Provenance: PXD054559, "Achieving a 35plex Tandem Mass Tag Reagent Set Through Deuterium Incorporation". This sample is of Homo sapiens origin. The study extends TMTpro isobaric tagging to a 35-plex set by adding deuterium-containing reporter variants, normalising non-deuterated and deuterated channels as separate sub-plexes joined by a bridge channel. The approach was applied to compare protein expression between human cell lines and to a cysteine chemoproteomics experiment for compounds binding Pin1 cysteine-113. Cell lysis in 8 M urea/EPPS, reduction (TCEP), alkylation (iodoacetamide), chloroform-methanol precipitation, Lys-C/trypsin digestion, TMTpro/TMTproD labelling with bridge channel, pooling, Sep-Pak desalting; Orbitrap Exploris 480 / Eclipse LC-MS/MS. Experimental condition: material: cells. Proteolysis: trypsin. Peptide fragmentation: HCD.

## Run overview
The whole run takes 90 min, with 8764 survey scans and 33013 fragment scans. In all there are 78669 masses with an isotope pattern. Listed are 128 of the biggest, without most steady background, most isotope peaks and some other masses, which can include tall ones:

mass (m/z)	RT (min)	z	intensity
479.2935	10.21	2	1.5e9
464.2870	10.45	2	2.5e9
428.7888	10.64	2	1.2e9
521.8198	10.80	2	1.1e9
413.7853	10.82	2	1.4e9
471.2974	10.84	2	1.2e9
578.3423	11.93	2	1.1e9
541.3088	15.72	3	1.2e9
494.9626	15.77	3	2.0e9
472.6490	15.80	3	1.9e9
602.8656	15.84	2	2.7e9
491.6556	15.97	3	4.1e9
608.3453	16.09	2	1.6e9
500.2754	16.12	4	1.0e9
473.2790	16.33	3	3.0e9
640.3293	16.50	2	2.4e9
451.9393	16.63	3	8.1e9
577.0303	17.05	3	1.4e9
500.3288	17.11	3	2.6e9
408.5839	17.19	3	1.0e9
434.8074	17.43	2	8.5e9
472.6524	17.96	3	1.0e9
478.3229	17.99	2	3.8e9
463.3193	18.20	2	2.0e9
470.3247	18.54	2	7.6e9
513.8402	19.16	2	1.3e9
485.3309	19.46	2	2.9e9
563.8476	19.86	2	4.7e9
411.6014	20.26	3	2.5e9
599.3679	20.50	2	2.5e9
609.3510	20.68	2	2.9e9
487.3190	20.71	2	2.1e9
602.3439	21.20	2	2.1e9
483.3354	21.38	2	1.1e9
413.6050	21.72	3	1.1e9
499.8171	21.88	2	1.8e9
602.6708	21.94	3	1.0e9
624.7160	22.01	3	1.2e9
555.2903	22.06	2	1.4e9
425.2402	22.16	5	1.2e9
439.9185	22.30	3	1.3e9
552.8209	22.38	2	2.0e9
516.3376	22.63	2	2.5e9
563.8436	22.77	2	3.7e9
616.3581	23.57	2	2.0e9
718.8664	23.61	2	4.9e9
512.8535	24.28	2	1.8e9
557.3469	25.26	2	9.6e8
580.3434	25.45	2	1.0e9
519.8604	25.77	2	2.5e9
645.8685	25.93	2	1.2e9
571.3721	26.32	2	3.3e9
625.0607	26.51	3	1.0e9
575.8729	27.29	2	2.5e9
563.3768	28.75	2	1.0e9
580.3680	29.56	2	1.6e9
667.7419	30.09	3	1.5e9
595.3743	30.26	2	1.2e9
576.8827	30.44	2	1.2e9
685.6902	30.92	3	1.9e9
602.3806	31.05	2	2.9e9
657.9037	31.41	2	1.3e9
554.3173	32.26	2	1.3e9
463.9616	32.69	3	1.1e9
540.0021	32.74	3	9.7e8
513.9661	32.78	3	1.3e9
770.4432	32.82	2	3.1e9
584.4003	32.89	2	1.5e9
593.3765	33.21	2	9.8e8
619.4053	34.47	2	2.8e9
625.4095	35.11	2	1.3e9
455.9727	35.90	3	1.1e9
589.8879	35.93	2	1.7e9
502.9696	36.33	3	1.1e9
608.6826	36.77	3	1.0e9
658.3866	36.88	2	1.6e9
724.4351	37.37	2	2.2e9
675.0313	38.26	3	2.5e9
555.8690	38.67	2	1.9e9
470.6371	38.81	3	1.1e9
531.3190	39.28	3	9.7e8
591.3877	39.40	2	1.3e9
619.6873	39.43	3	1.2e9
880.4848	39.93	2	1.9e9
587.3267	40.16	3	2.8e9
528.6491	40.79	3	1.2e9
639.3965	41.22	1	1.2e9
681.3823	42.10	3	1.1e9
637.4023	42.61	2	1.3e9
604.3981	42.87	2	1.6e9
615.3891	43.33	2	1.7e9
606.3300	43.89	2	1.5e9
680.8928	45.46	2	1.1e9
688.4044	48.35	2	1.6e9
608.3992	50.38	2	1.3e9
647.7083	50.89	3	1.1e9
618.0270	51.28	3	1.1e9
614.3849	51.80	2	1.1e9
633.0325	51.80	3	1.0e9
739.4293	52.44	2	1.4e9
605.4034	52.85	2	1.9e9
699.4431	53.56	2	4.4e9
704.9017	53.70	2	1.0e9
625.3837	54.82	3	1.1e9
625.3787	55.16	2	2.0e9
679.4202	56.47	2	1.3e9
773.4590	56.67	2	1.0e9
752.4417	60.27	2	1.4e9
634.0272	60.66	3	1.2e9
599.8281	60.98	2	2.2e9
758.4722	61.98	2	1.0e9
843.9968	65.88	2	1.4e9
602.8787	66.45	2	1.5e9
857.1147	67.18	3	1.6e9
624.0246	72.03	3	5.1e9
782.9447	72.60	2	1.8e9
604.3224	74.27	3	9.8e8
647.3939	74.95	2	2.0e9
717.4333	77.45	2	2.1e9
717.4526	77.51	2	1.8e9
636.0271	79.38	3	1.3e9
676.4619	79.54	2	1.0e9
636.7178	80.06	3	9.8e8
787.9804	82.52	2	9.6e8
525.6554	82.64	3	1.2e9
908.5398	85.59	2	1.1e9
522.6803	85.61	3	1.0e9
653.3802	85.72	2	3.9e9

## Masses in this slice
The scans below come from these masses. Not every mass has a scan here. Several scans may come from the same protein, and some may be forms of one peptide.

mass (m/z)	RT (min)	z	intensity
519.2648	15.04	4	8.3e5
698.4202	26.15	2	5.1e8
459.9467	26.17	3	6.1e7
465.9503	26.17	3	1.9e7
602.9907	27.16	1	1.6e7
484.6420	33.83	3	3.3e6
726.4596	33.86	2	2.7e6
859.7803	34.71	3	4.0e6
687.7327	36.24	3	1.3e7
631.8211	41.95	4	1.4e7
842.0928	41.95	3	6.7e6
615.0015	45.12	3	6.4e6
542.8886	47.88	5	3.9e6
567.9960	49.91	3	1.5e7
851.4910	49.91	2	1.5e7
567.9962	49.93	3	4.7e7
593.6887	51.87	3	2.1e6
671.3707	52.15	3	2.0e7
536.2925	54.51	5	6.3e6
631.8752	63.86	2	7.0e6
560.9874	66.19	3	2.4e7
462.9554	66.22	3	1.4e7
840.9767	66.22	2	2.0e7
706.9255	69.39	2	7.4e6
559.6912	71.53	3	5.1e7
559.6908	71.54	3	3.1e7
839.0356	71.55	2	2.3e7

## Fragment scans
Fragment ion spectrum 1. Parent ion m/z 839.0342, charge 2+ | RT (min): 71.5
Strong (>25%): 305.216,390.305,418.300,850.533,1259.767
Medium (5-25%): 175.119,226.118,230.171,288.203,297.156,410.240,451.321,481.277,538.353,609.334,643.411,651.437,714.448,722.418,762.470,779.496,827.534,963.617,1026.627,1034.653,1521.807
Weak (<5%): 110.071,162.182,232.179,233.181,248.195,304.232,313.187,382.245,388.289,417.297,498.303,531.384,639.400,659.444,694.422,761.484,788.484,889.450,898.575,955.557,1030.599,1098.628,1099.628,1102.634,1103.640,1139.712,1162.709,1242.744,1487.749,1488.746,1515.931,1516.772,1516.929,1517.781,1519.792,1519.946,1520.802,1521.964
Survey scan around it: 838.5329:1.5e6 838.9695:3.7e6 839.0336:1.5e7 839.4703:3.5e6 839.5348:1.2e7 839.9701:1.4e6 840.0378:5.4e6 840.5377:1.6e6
Peptide: (tmtpro)-IPQAIAQLSK(tmtpro), 0.99
From: NADH dehydrogenase [ubiquinone] 1 alpha subcomplex subunit 9, mitochondrial (NDUFA9, Q16795)
Marked peaks:
- y1, 451.32
- y2, 538.35
- y3, 651.44
- y4, 779.50
- y5, 850.53
- y6, 963.62
- y7, 1034.65
- y8, 1162.71
- y9, 1259.77
- b1, 418.30
- b3, 643.41
- b4, 714.45
- b5, 827.53
- b6, 898.58
- b7, 1026.63
- b8, 1139.71
- y4-H2O, 761.48
- y4-NH3, 762.47
- y9-NH3, 1242.74
- a1, 390.31
- int(PQ), 226.12
- int(PQA), 297.16
- int(QAI), 313.19
- int(PQAI), 410.24
- int(PQAIA), 481.28
- int(PQAIAQ), 609.33
- tag ion, 305.22

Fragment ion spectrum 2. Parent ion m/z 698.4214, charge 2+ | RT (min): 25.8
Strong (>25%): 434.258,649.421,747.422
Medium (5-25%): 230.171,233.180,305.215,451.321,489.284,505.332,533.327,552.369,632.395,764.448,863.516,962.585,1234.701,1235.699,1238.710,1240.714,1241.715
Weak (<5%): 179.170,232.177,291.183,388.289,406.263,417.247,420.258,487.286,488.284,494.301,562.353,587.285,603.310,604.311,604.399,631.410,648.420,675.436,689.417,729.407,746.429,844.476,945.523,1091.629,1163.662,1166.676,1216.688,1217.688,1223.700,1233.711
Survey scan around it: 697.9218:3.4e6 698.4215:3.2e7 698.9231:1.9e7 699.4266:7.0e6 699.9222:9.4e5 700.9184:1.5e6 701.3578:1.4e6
Peptide: (tmtpro)-EVVDPTK(tmtpro), 0.99
From: Alpha-2-HS-glycoprotein (AHSG, P12763, Bos taurus), a common contaminant
Marked peaks:
- y1, 451.32
- y2, 552.37
- y3, 649.42
- y4, 764.45
- y5, 863.52
- y6, 962.59
- b1, 434.26
- b2, 533.33
- b3, 632.40
- b4, 747.42
- b5, 844.48
- b6, 945.52
- y3-H2O, 631.41
- b4-H2O, 729.41
- a1, 406.26
- a2, 505.33
- a3, 604.40
- parent-H2O++, 689.42
- tag ion, 305.22

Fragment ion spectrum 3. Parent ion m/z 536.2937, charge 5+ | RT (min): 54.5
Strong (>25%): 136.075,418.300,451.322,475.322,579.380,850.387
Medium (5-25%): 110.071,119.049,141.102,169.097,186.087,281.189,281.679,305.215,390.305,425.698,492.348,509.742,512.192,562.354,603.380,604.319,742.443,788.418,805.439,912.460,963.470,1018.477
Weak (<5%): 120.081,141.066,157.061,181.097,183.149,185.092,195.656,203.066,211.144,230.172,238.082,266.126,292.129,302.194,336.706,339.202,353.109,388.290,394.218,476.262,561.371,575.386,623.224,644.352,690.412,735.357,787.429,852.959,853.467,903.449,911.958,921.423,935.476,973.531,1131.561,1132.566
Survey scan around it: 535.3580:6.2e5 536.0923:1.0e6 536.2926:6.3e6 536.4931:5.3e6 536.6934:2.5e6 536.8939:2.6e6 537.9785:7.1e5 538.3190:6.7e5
Peptide: (tmtpro)-LGQSDPAPLQHQMDIYQK(tmtpro), 0.99
From: Transketolase (TKT, P29401)
Marked peaks:
- y1, 451.32
- y2, 579.38
- y3, 742.44
- y11++, 852.96
- b1, 418.30
- b2, 475.32
- b3, 603.38
- b4, 690.41
- b5, 805.44
- b7, 973.53
- b14++, 911.96
- y2-H2O, 561.37
- y2-NH3, 562.35
- y2-NH3++, 281.68
- b5-H2O, 787.43
- b5-NH3, 788.42
- b14-NH3++, 903.45
- a1, 390.31
- a3, 575.39
- int(PA-CO), 141.10
- int(PA), 169.10
- int(PL-CO), 183.15
- int(GQ), 186.09
- int(SD), 203.07
- int(PL), 211.14
- int(QH), 266.13
- int(YQ), 292.13
- int(PLQ), 339.20
- int(PLQH), 476.26
- int(HQMD), 512.19
- int(PLQHQ), 604.32
- int(PAPLQH), 644.35
- int(PLQHQM), 735.36
- H immonium, 110.07
- Y immonium, 136.08
- tag ion, 305.22
- y11++ isotope, 853.47
- b14++ isotope, 912.46

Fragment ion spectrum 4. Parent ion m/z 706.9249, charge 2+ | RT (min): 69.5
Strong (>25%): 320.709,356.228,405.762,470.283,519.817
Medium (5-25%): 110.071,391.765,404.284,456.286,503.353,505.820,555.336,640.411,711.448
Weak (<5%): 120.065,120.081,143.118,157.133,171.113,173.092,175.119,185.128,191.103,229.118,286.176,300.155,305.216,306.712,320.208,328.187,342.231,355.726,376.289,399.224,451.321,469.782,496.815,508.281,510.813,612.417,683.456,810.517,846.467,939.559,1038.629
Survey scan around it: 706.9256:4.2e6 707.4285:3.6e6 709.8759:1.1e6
Peptide: (tmtpro)-VVHAVEVALAT, 0.99
From: Alpha-2-HS-glycoprotein (AHSG, P12763, Bos taurus), a common contaminant
Marked peaks:
- y1, 120.07
- y2, 191.10
- b1, 404.28
- b2, 503.35
- b3, 640.41
- b4, 711.45
- b5, 810.52
- b5++, 405.76
- b6, 939.56
- b6++, 470.28
- b7, 1038.63
- b7++, 519.82
- b8++, 555.34
- y2-H2O, 173.09
- y3-H2O, 286.18
- y5-H2O, 456.29
- b7-H2O++, 510.81
- a1, 376.29
- a3, 612.42
- a4, 683.46
- int(AV-CO), 143.12
- int(AL-CO), 157.13
- int(AV), 171.11
- int(AL), 185.13
- int(VE), 229.12
- int(AVE), 300.16
- int(VEV), 328.19
- int(AVEV), 399.22
- H immonium, 110.07
- tag ion, 305.22

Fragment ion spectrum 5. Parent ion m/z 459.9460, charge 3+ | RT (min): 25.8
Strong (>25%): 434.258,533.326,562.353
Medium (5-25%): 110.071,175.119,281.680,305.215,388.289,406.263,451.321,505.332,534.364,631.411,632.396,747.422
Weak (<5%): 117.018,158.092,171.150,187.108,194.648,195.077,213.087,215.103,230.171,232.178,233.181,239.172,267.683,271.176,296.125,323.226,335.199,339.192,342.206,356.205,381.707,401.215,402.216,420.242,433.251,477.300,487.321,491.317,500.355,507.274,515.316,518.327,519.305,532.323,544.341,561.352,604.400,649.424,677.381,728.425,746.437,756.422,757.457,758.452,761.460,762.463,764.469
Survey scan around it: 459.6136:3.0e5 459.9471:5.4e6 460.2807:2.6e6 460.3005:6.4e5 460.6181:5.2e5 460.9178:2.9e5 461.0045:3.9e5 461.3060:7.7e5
Compared with scan 2, this peptide measures about 18.01 Da lighter. Recurring here: scan 2's b1, b2, b3, b4 and y1. Moved by the same mass: scan 2's y2 to 534.36, y3 to 631.41, y4 to 746.44.
Peptide: (tmtpro)-EVVDPT(-h2o)K(tmtpro), 0.90
From: Alpha-2-HS-glycoprotein (AHSG, P12763, Bos taurus), a common contaminant
Marked peaks:
- y1, 451.32
- y2, 534.36
- y2++, 267.68
- y3, 631.41
- y4, 746.44
- b1, 434.26
- b2, 533.33
- b3, 632.40
- b4, 747.42
- y4-H2O, 728.43
- b2-H2O, 515.32
- a1, 406.26
- a2, 505.33
- a3, 604.40
- int(VD-CO), 187.11
- int(DP), 213.09
- int(VD), 215.10
- int(DPT(-h2o)), 296.13
- tag ion, 305.22

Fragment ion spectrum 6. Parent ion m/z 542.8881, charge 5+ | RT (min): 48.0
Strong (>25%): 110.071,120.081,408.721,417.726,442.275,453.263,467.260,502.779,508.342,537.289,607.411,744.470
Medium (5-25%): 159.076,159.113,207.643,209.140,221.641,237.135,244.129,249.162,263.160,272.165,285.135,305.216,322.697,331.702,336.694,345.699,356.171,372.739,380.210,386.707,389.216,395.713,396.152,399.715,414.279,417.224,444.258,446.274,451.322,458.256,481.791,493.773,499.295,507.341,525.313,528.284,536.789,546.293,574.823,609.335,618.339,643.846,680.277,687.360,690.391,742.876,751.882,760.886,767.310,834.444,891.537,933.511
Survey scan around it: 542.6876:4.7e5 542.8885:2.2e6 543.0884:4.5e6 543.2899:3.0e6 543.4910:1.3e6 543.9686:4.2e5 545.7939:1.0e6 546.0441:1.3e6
Peptide: (tmtpro)-HTFSGVASVESSS(-h2o)GEAFHVGK(tmtpro), 0.20; else (tmtpro)-HTFSGVASVES(-h2o)SSGEAFHVGK(tmtpro), 0.20; else (tmtpro)-HTFSGVASVESS(-h2o)SGEAFHVGK(tmtpro), 0.20; else (tmtpro)-HTFSGVASVE(-h2o)SSSGEAFHVGK(tmtpro), 0.15
The fragments leave the site open.
From: Alpha-2-HS-glycoprotein (AHSG, P12763, Bos taurus), a common contaminant, if the peptide is right
Marked peaks, taking the likeliest candidate:
- y1, 451.32
- y2, 508.34
- y3, 607.41
- y4, 744.47
- y4++, 372.74
- y5, 891.54
- y5++, 446.27
- y6++, 481.79
- y8++, 574.82
- y9++, 609.34
- y12++, 760.89
- b1, 442.28
- b1++, 221.64
- b2++, 272.17
- b3, 690.39
- b3++, 345.70
- b4++, 389.22
- b5, 834.44
- b5++, 417.73
- b6, 933.51
- b6++, 467.26
- b7++, 502.78
- b8++, 546.29
- y10-H2O++, 643.85
- y11-H2O++, 687.36
- y12-H2O++, 751.88
- b2-H2O, 525.31
- b2-H2O++, 263.16
- b3-H2O++, 336.69
- b4-H2O++, 380.21
- b5-H2O++, 408.72
- b6-H2O++, 458.26
- b7-H2O++, 493.77
- b8-H2O++, 537.29
- a1, 414.28
- int(AS), 159.08
- int(HV-CO), 209.14
- int(HV), 237.14
- int(SGV), 244.13
- int(FH), 285.14
- int(AFH), 356.17
- H immonium, 110.07
- F immonium, 120.08
- tag ion, 305.22

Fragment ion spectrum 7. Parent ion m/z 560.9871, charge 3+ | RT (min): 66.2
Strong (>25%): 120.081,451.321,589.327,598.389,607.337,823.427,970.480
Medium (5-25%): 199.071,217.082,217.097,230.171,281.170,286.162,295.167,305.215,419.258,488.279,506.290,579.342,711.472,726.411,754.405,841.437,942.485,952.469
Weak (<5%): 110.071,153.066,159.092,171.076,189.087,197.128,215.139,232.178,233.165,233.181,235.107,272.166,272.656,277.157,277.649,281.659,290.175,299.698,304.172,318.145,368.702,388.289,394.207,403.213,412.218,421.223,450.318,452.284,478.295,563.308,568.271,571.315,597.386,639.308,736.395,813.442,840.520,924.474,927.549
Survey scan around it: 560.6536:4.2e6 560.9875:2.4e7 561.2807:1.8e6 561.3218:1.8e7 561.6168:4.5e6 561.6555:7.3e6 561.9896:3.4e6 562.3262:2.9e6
Peptide: (tmtpro)-NSTFSEIFK(tmtpro), 0.99
From: Transketolase (TKT, P29401)
Marked peaks:
- y1, 451.32
- y2, 598.39
- y2++, 299.70
- y3, 711.47
- y4, 840.52
- y5, 927.55
- b1, 419.26
- b2, 506.29
- b3, 607.34
- b4, 754.41
- b5, 841.44
- b6, 970.48
- b2-H2O, 488.28
- b3-H2O, 589.33
- b4-H2O, 736.40
- b5-H2O, 823.43
- b6-H2O, 952.47
- a2, 478.30
- a3, 579.34
- a4, 726.41
- a5, 813.44
- a6, 942.49
- int(ST-H2O), 171.08
- int(ST), 189.09
- int(SE-H2O), 199.07
- int(SE), 217.08
- int(FS-H2O), 217.10
- int(FS), 235.11
- F immonium, 120.08
- tag ion, 305.22

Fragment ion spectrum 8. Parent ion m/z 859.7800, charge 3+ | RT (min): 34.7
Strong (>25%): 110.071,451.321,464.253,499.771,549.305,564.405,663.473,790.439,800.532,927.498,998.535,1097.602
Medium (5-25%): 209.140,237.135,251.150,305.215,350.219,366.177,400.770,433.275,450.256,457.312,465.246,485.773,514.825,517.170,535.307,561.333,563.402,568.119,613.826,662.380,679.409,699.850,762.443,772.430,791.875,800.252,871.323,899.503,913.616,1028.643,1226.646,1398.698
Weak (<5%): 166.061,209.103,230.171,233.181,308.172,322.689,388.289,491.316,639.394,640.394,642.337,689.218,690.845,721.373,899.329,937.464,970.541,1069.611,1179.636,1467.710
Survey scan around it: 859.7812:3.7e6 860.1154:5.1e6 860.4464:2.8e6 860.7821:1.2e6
Peptide: (tmtpro)-QQTQHAVEGDC(triox)DIHVLK(tmtpro), 0.90
From: Alpha-2-HS-glycoprotein (AHSG, P12763, Bos taurus), a common contaminant
Marked peaks:
- y1, 451.32
- y2, 564.41
- y3, 663.47
- y4, 800.53
- y4++, 400.77
- y5, 913.62
- y5++, 457.31
- y6, 1028.64
- y6++, 514.83
- y7, 1179.64
- b1, 433.28
- b2, 561.33
- b3, 662.38
- b4, 790.44
- b5, 927.50
- b5++, 464.25
- b6, 998.54
- b6++, 499.77
- b7, 1097.60
- b7++, 549.31
- b8, 1226.65
- b8++, 613.83
- b9++, 642.34
- b10, 1398.70
- b10++, 699.85
- b4-H2O, 772.43
- b10-H2O++, 690.85
- a4, 762.44
- a5, 899.50
- a6, 970.54
- a7, 1069.61
- int(HA), 209.10
- int(HV-CO), 209.14
- int(HV), 237.14
- int(IH), 251.15
- int(HAV), 308.17
- int(IHV), 350.22
- int(DIH), 366.18
- int(DIHV), 465.25
- int(C(triox)DIH), 517.17
- H immonium, 110.07
- tag ion, 305.22

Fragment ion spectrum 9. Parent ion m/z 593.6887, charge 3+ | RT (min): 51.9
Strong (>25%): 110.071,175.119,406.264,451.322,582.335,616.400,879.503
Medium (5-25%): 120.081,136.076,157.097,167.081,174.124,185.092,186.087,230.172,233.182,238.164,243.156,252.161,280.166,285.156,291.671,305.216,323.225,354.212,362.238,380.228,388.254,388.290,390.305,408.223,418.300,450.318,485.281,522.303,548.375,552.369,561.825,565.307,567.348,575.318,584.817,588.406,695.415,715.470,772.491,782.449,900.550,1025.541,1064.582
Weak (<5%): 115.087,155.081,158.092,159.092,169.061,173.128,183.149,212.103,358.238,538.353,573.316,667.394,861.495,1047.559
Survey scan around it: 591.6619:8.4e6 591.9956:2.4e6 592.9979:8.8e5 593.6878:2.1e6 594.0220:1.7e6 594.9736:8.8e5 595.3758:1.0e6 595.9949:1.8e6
Peptide: (tmtpro)-TPIVGQPSIPGGPVR, 0.99
From: Alpha-2-HS-glycoprotein (AHSG, P12763, Bos taurus), a common contaminant
Marked peaks:
- y1, 175.12
- y5, 485.28
- y6, 582.34
- y6++, 291.67
- y7, 695.42
- y8, 782.45
- y9, 879.50
- y11, 1064.58
- b1, 406.26
- b3, 616.40
- b4, 715.47
- b5, 772.49
- b6, 900.55
- y1-NH3, 158.09
- y3-NH3, 354.21
- y6-NH3, 565.31
- y9-H2O, 861.50
- y11-NH3, 1047.56
- y12-H2O++, 573.32
- a3, 588.41
- int(PG), 155.08
- int(VG), 157.10
- int(PS-H2O), 167.08
- int(PS), 185.09
- int(GQ), 186.09
- int(PGG), 212.10
- int(VGQ), 285.16
- int(PGGPV), 408.22
- tag ion, 305.22

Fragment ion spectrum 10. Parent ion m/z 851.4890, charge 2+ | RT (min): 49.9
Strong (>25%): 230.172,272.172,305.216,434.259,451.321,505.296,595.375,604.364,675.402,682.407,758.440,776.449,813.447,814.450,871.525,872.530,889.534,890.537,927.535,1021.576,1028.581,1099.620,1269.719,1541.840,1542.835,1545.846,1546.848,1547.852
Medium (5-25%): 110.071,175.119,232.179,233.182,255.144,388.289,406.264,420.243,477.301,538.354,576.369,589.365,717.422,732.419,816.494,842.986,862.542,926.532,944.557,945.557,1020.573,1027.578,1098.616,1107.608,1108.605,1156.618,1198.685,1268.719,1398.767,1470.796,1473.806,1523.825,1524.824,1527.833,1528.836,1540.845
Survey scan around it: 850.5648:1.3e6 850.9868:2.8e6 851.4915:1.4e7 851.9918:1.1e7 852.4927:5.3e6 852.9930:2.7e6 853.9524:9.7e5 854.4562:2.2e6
Peptide: (tmtpro)-EAVATIMSGSK(tmtpro), 0.99
From: Protein regulator of cytokinesis 1 (PRC1, O43663)
Marked peaks:
- y1, 451.32
- y2, 538.35
- y3, 595.38
- y4, 682.41
- y5, 813.45
- y6, 926.53
- y7, 1027.58
- y8, 1098.62
- y10, 1268.72
- b1, 434.26
- b2, 505.30
- b3, 604.36
- b4, 675.40
- b5, 776.45
- b6, 889.53
- b7, 1020.57
- b8, 1107.61
- b5-H2O, 758.44
- b6-H2O, 871.53
- a1, 406.26
- a2, 477.30
- a3, 576.37
- tag ion, 305.22
- y5 isotope, 814.45
- b6 isotope, 890.54
- y6 isotope, 927.54

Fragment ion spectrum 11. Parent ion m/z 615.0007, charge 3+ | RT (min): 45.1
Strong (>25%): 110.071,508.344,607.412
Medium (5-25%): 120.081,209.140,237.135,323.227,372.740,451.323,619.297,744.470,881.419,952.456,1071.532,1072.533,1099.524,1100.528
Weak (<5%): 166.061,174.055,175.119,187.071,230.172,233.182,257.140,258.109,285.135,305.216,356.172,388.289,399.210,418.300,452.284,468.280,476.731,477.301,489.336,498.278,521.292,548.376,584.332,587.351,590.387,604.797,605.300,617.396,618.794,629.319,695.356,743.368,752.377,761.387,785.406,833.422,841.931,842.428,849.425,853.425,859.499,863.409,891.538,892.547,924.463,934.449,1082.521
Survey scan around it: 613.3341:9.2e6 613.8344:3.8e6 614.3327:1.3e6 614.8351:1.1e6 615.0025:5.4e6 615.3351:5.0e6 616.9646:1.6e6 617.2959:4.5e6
Peptide: (tmtpro)-ESSSGEAFHVGK(tmtpro), 0.99
From: Alpha-2-HS-glycoprotein (AHSG, P12763, Bos taurus), a common contaminant
Marked peaks:
- y1, 451.32
- y2, 508.34
- y3, 607.41
- y4, 744.47
- y4++, 372.74
- y5, 891.54
- b2, 521.29
- b4, 695.36
- b5, 752.38
- b6, 881.42
- b7, 952.46
- b8, 1099.52
- b9++, 618.79
- y3-NH3, 590.39
- b6-H2O, 863.41
- b7-H2O, 934.45
- a6, 853.43
- a7, 924.46
- a8, 1071.53
- int(GE), 187.07
- int(HV-CO), 209.14
- int(HV), 237.14
- int(FH-CO), 257.14
- int(GEA), 258.11
- int(FH), 285.14
- int(AFH), 356.17
- H immonium, 110.07
- F immonium, 120.08
- tag ion, 305.22
- y5 isotope, 892.55

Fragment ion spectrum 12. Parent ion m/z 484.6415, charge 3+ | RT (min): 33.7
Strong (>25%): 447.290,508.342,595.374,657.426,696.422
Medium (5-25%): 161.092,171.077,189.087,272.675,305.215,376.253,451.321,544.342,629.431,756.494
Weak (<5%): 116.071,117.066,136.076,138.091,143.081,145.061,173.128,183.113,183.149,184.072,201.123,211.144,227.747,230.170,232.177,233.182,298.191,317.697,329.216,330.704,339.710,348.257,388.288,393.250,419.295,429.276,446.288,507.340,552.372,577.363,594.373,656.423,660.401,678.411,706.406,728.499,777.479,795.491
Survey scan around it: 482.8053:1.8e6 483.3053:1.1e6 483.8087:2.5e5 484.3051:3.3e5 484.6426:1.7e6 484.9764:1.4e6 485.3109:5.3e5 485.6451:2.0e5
Peptide: (tmtpro)-AAPLVTSGK(tmtpro), 0.99
From: Ubiquitin-associated protein 2 (UBAP2, Q5T6F2)
Marked peaks:
- y1, 451.32
- y2, 508.34
- y3, 595.37
- y3++, 298.19
- y4, 696.42
- y5, 795.49
- b1, 376.25
- b2, 447.29
- b3, 544.34
- b4, 657.43
- b5, 756.49
- y3-H2O, 577.36
- y4-H2O, 678.41
- y4-H2O++, 339.71
- y5-H2O, 777.48
- b2-H2O, 429.28
- a1, 348.26
- a2, 419.30
- a4, 629.43
- a5, 728.50
- int(SG-CO), 117.07
- int(SG), 145.06
- int(TS-CO), 161.09
- int(TS-H2O), 171.08
- int(VT-CO), 173.13
- int(VT-H2O), 183.11
- int(PL-CO), 183.15
- int(TS), 189.09
- int(VT), 201.12
- int(PL), 211.14
- tag ion, 305.22

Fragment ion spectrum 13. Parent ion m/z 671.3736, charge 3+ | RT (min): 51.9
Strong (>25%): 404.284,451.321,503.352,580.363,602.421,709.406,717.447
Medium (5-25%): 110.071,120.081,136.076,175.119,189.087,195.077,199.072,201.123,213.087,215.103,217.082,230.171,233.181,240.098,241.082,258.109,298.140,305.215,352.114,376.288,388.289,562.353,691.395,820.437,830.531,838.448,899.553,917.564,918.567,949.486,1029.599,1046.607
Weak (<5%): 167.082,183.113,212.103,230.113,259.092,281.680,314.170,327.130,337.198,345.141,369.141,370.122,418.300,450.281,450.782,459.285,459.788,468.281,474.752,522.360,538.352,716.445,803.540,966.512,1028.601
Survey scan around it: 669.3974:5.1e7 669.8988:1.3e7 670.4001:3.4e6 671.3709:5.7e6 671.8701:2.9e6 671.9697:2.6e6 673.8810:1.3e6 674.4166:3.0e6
Peptide: (tmtpro)-VVVDLSEQEEEK(tmtpro), 0.99
From: tRNA (guanine(26)-N(2))-dimethyltransferase (TRMT1, Q9NXH9)
Marked peaks:
- y1, 451.32
- y2, 580.36
- y3, 709.41
- y4, 838.45
- y5, 966.51
- b1, 404.28
- b2, 503.35
- b3, 602.42
- b4, 717.45
- b5, 830.53
- b6, 917.56
- b7, 1046.61
- y2-H2O, 562.35
- y2-H2O++, 281.68
- y3-H2O, 691.40
- y4-H2O, 820.44
- y5-NH3, 949.49
- y5-H2O++, 474.75
- b6-H2O, 899.55
- b7-H2O, 1028.60
- a1, 376.29
- int(LS-H2O), 183.11
- int(SE-CO), 189.09
- int(SE-H2O), 199.07
- int(LS), 201.12
- int(VD), 215.10
- int(SE), 217.08
- int(EQ-CO), 230.11
- int(EQ-H2O), 240.10
- int(EE-H2O), 241.08
- int(EQ), 258.11
- int(EE), 259.09
- int(VVD), 314.17
- int(SEQ-H2O), 327.13
- int(SEQ), 345.14
- tag ion, 305.22
- b6 isotope, 918.57

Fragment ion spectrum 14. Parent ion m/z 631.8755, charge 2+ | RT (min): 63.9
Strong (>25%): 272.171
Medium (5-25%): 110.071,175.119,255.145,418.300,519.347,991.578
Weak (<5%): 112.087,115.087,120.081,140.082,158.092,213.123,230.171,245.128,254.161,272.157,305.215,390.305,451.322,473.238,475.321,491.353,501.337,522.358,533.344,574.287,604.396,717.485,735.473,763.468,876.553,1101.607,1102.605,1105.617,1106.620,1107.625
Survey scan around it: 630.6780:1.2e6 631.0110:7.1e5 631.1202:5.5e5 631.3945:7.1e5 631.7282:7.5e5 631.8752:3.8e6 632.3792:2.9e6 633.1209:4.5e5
Peptide: (tmtpro)-LTPFLDPR, 0.99
From: Integrator complex subunit 13 (INTS13, Q9NVM9)
Marked peaks:
- y1, 175.12
- y2, 272.17
- b1, 418.30
- b2, 519.35
- b4, 763.47
- b5, 876.55
- b6, 991.58
- y1-NH3, 158.09
- y2-H2O, 254.16
- y2-NH3, 255.15
- b2-H2O, 501.34
- a1, 390.31
- a2, 491.35
- a4, 735.47
- int(PF), 245.13
- int(PFLD), 473.24
- R-NH3 immonium, 112.09
- F immonium, 120.08
- tag ion, 305.22

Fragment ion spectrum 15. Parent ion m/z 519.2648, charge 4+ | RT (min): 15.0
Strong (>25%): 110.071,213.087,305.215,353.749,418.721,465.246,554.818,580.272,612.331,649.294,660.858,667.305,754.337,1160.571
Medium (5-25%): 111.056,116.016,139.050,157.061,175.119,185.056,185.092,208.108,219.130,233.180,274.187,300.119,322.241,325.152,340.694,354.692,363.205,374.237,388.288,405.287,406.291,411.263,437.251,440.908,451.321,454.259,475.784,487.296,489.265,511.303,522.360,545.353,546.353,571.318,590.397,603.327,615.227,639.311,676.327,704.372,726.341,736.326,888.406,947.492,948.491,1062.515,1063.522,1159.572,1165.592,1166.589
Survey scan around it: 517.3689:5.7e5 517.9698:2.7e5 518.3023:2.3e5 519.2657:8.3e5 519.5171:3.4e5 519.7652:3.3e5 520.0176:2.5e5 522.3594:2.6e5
Peptide: (tmtpro)-C(cam)DSSPDSAEDVRK(tmtpro), 0.99
From: Alpha-2-HS-glycoprotein (AHSG, P12763, Bos taurus), a common contaminant
Marked peaks:
- y1, 451.32
- y3++, 353.75
- y4++, 411.26
- y5++, 475.78
- y6++, 511.30
- y7++, 554.82
- y8++, 612.33
- y9++, 660.86
- y9+++, 440.91
- y10++, 704.37
- b1, 465.25
- b2, 580.27
- b3, 667.31
- b4, 754.34
- y2-NH3, 590.40
- y8-H2O++, 603.33
- b3-H2O, 649.29
- b4-H2O, 736.33
- a1, 437.25
- a3, 639.31
- a4, 726.34
- int(SP), 185.09
- int(PD), 213.09
- int(SPD), 300.12
- int(PDSAED), 615.23
- tag ion, 305.22

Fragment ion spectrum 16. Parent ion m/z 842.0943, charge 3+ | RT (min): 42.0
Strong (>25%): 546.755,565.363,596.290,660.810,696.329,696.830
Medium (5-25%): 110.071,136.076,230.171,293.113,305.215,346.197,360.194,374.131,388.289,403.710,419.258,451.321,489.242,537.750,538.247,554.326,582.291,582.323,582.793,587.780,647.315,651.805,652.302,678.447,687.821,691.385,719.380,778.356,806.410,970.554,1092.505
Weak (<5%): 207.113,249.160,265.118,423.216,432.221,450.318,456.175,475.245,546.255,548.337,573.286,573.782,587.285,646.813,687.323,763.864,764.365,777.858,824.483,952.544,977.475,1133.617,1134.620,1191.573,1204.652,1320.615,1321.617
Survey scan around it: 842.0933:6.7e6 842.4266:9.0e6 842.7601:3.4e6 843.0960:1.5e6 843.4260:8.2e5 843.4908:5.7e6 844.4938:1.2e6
Peptide: (tmtpro)-NYHSGNDVEAYEYLNK(tmtpro), 0.99
From: NEDD8 ultimate buster 1 (NUB1, Q9Y5A7)
Marked peaks:
- y1, 451.32
- y2, 565.36
- y3, 678.45
- y5, 970.55
- y6, 1133.62
- y7, 1204.65
- b1, 419.26
- b2, 582.32
- b3, 719.38
- b3++, 360.19
- b4, 806.41
- b4++, 403.71
- b5++, 432.22
- b6, 977.48
- b6++, 489.24
- b7, 1092.51
- b7++, 546.76
- b8, 1191.57
- b8++, 596.29
- b9, 1320.62
- b9++, 660.81
- b10++, 696.33
- b11++, 777.86
- y2-NH3, 548.34
- y4-NH3, 824.48
- y5-H2O, 952.54
- b5-H2O++, 423.22
- b7-H2O++, 537.75
- b7-NH3++, 538.25
- b8-H2O++, 587.29
- b8-NH3++, 587.78
- b9-H2O++, 651.81
- b9-NH3++, 652.30
- b10-H2O++, 687.32
- b10-NH3++, 687.82
- a2, 554.33
- a3, 691.39
- int(YE-CO), 265.12
- int(YE), 293.11
- int(SGND), 374.13
- int(YEY), 456.18
- H immonium, 110.07
- Y immonium, 136.08
- tag ion, 305.22
- b10++ isotope, 696.83
- y6 isotope, 1134.62
- b9 isotope, 1321.62

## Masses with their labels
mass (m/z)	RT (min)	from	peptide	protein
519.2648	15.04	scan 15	(tmtpro)-C(cam)DSSPDSAEDVRK(tmtpro)	AHSG of Bos taurus, a contaminant
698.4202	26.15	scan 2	(tmtpro)-EVVDPTK(tmtpro)	AHSG of Bos taurus, a contaminant
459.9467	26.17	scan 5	(tmtpro)-EVVDPT(-h2o)K(tmtpro)	AHSG of Bos taurus, a contaminant
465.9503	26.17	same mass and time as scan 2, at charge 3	(tmtpro)-EVVDPTK(tmtpro)	AHSG of Bos taurus, a contaminant
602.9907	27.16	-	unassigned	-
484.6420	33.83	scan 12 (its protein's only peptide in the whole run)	(tmtpro)-AAPLVTSGK(tmtpro)	UBAP2 (rests on one peptide)
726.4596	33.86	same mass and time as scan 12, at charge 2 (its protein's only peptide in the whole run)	(tmtpro)-AAPLVTSGK(tmtpro)	UBAP2 (rests on one peptide)
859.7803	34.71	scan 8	(tmtpro)-QQTQHAVEGDC(triox)DIHVLK(tmtpro)	AHSG of Bos taurus, a contaminant
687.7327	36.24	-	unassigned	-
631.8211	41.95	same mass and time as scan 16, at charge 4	(tmtpro)-NYHSGNDVEAYEYLNK(tmtpro)	NUB1
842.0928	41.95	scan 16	(tmtpro)-NYHSGNDVEAYEYLNK(tmtpro)	NUB1
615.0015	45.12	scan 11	(tmtpro)-ESSSGEAFHVGK(tmtpro)	AHSG of Bos taurus, a contaminant
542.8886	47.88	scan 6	(tmtpro)-HTFSGVASVESSS(-h2o)GEAFHVGK(tmtpro) (only a guess)	AHSG of Bos taurus, a contaminant, if the peptide is right
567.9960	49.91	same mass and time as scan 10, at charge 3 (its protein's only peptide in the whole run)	(tmtpro)-EAVATIMSGSK(tmtpro)	PRC1 (rests on one peptide)
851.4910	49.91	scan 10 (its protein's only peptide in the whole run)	(tmtpro)-EAVATIMSGSK(tmtpro)	PRC1 (rests on one peptide)
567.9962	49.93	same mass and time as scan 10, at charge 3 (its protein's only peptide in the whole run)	(tmtpro)-EAVATIMSGSK(tmtpro)	PRC1 (rests on one peptide)
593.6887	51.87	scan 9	(tmtpro)-TPIVGQPSIPGGPVR	AHSG of Bos taurus, a contaminant
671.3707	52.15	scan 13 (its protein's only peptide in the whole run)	(tmtpro)-VVVDLSEQEEEK(tmtpro)	TRMT1 (rests on one peptide)
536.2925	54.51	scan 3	(tmtpro)-LGQSDPAPLQHQMDIYQK(tmtpro)	TKT
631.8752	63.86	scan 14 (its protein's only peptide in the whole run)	(tmtpro)-LTPFLDPR	INTS13 (rests on one peptide)
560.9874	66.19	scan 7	(tmtpro)-NSTFSEIFK(tmtpro)	TKT
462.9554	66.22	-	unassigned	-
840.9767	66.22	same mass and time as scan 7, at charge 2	(tmtpro)-NSTFSEIFK(tmtpro)	TKT
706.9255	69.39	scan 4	(tmtpro)-VVHAVEVALAT	AHSG of Bos taurus, a contaminant
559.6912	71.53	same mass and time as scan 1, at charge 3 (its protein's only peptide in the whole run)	(tmtpro)-IPQAIAQLSK(tmtpro)	NDUFA9 (rests on one peptide)
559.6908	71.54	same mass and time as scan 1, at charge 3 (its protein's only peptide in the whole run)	(tmtpro)-IPQAIAQLSK(tmtpro)	NDUFA9 (rests on one peptide)
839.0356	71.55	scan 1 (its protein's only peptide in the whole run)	(tmtpro)-IPQAIAQLSK(tmtpro)	NDUFA9 (rests on one peptide)

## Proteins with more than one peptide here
- Scans 2, 4, 5, 8, 9, 11 and 15: 6 peptides of Alpha-2-HS-glycoprotein (AHSG, P12763, Bos taurus), a common contaminant. These scans cover residues 104-120, 132-144, 160-170, 212-218 and 322-348 of its 359 residues. Scan 6 may belong here too.
- Scans 3 and 7: 2 peptides of Transketolase (TKT, P29401). These scans cover residues 187-204 and 344-352 of its 623 residues.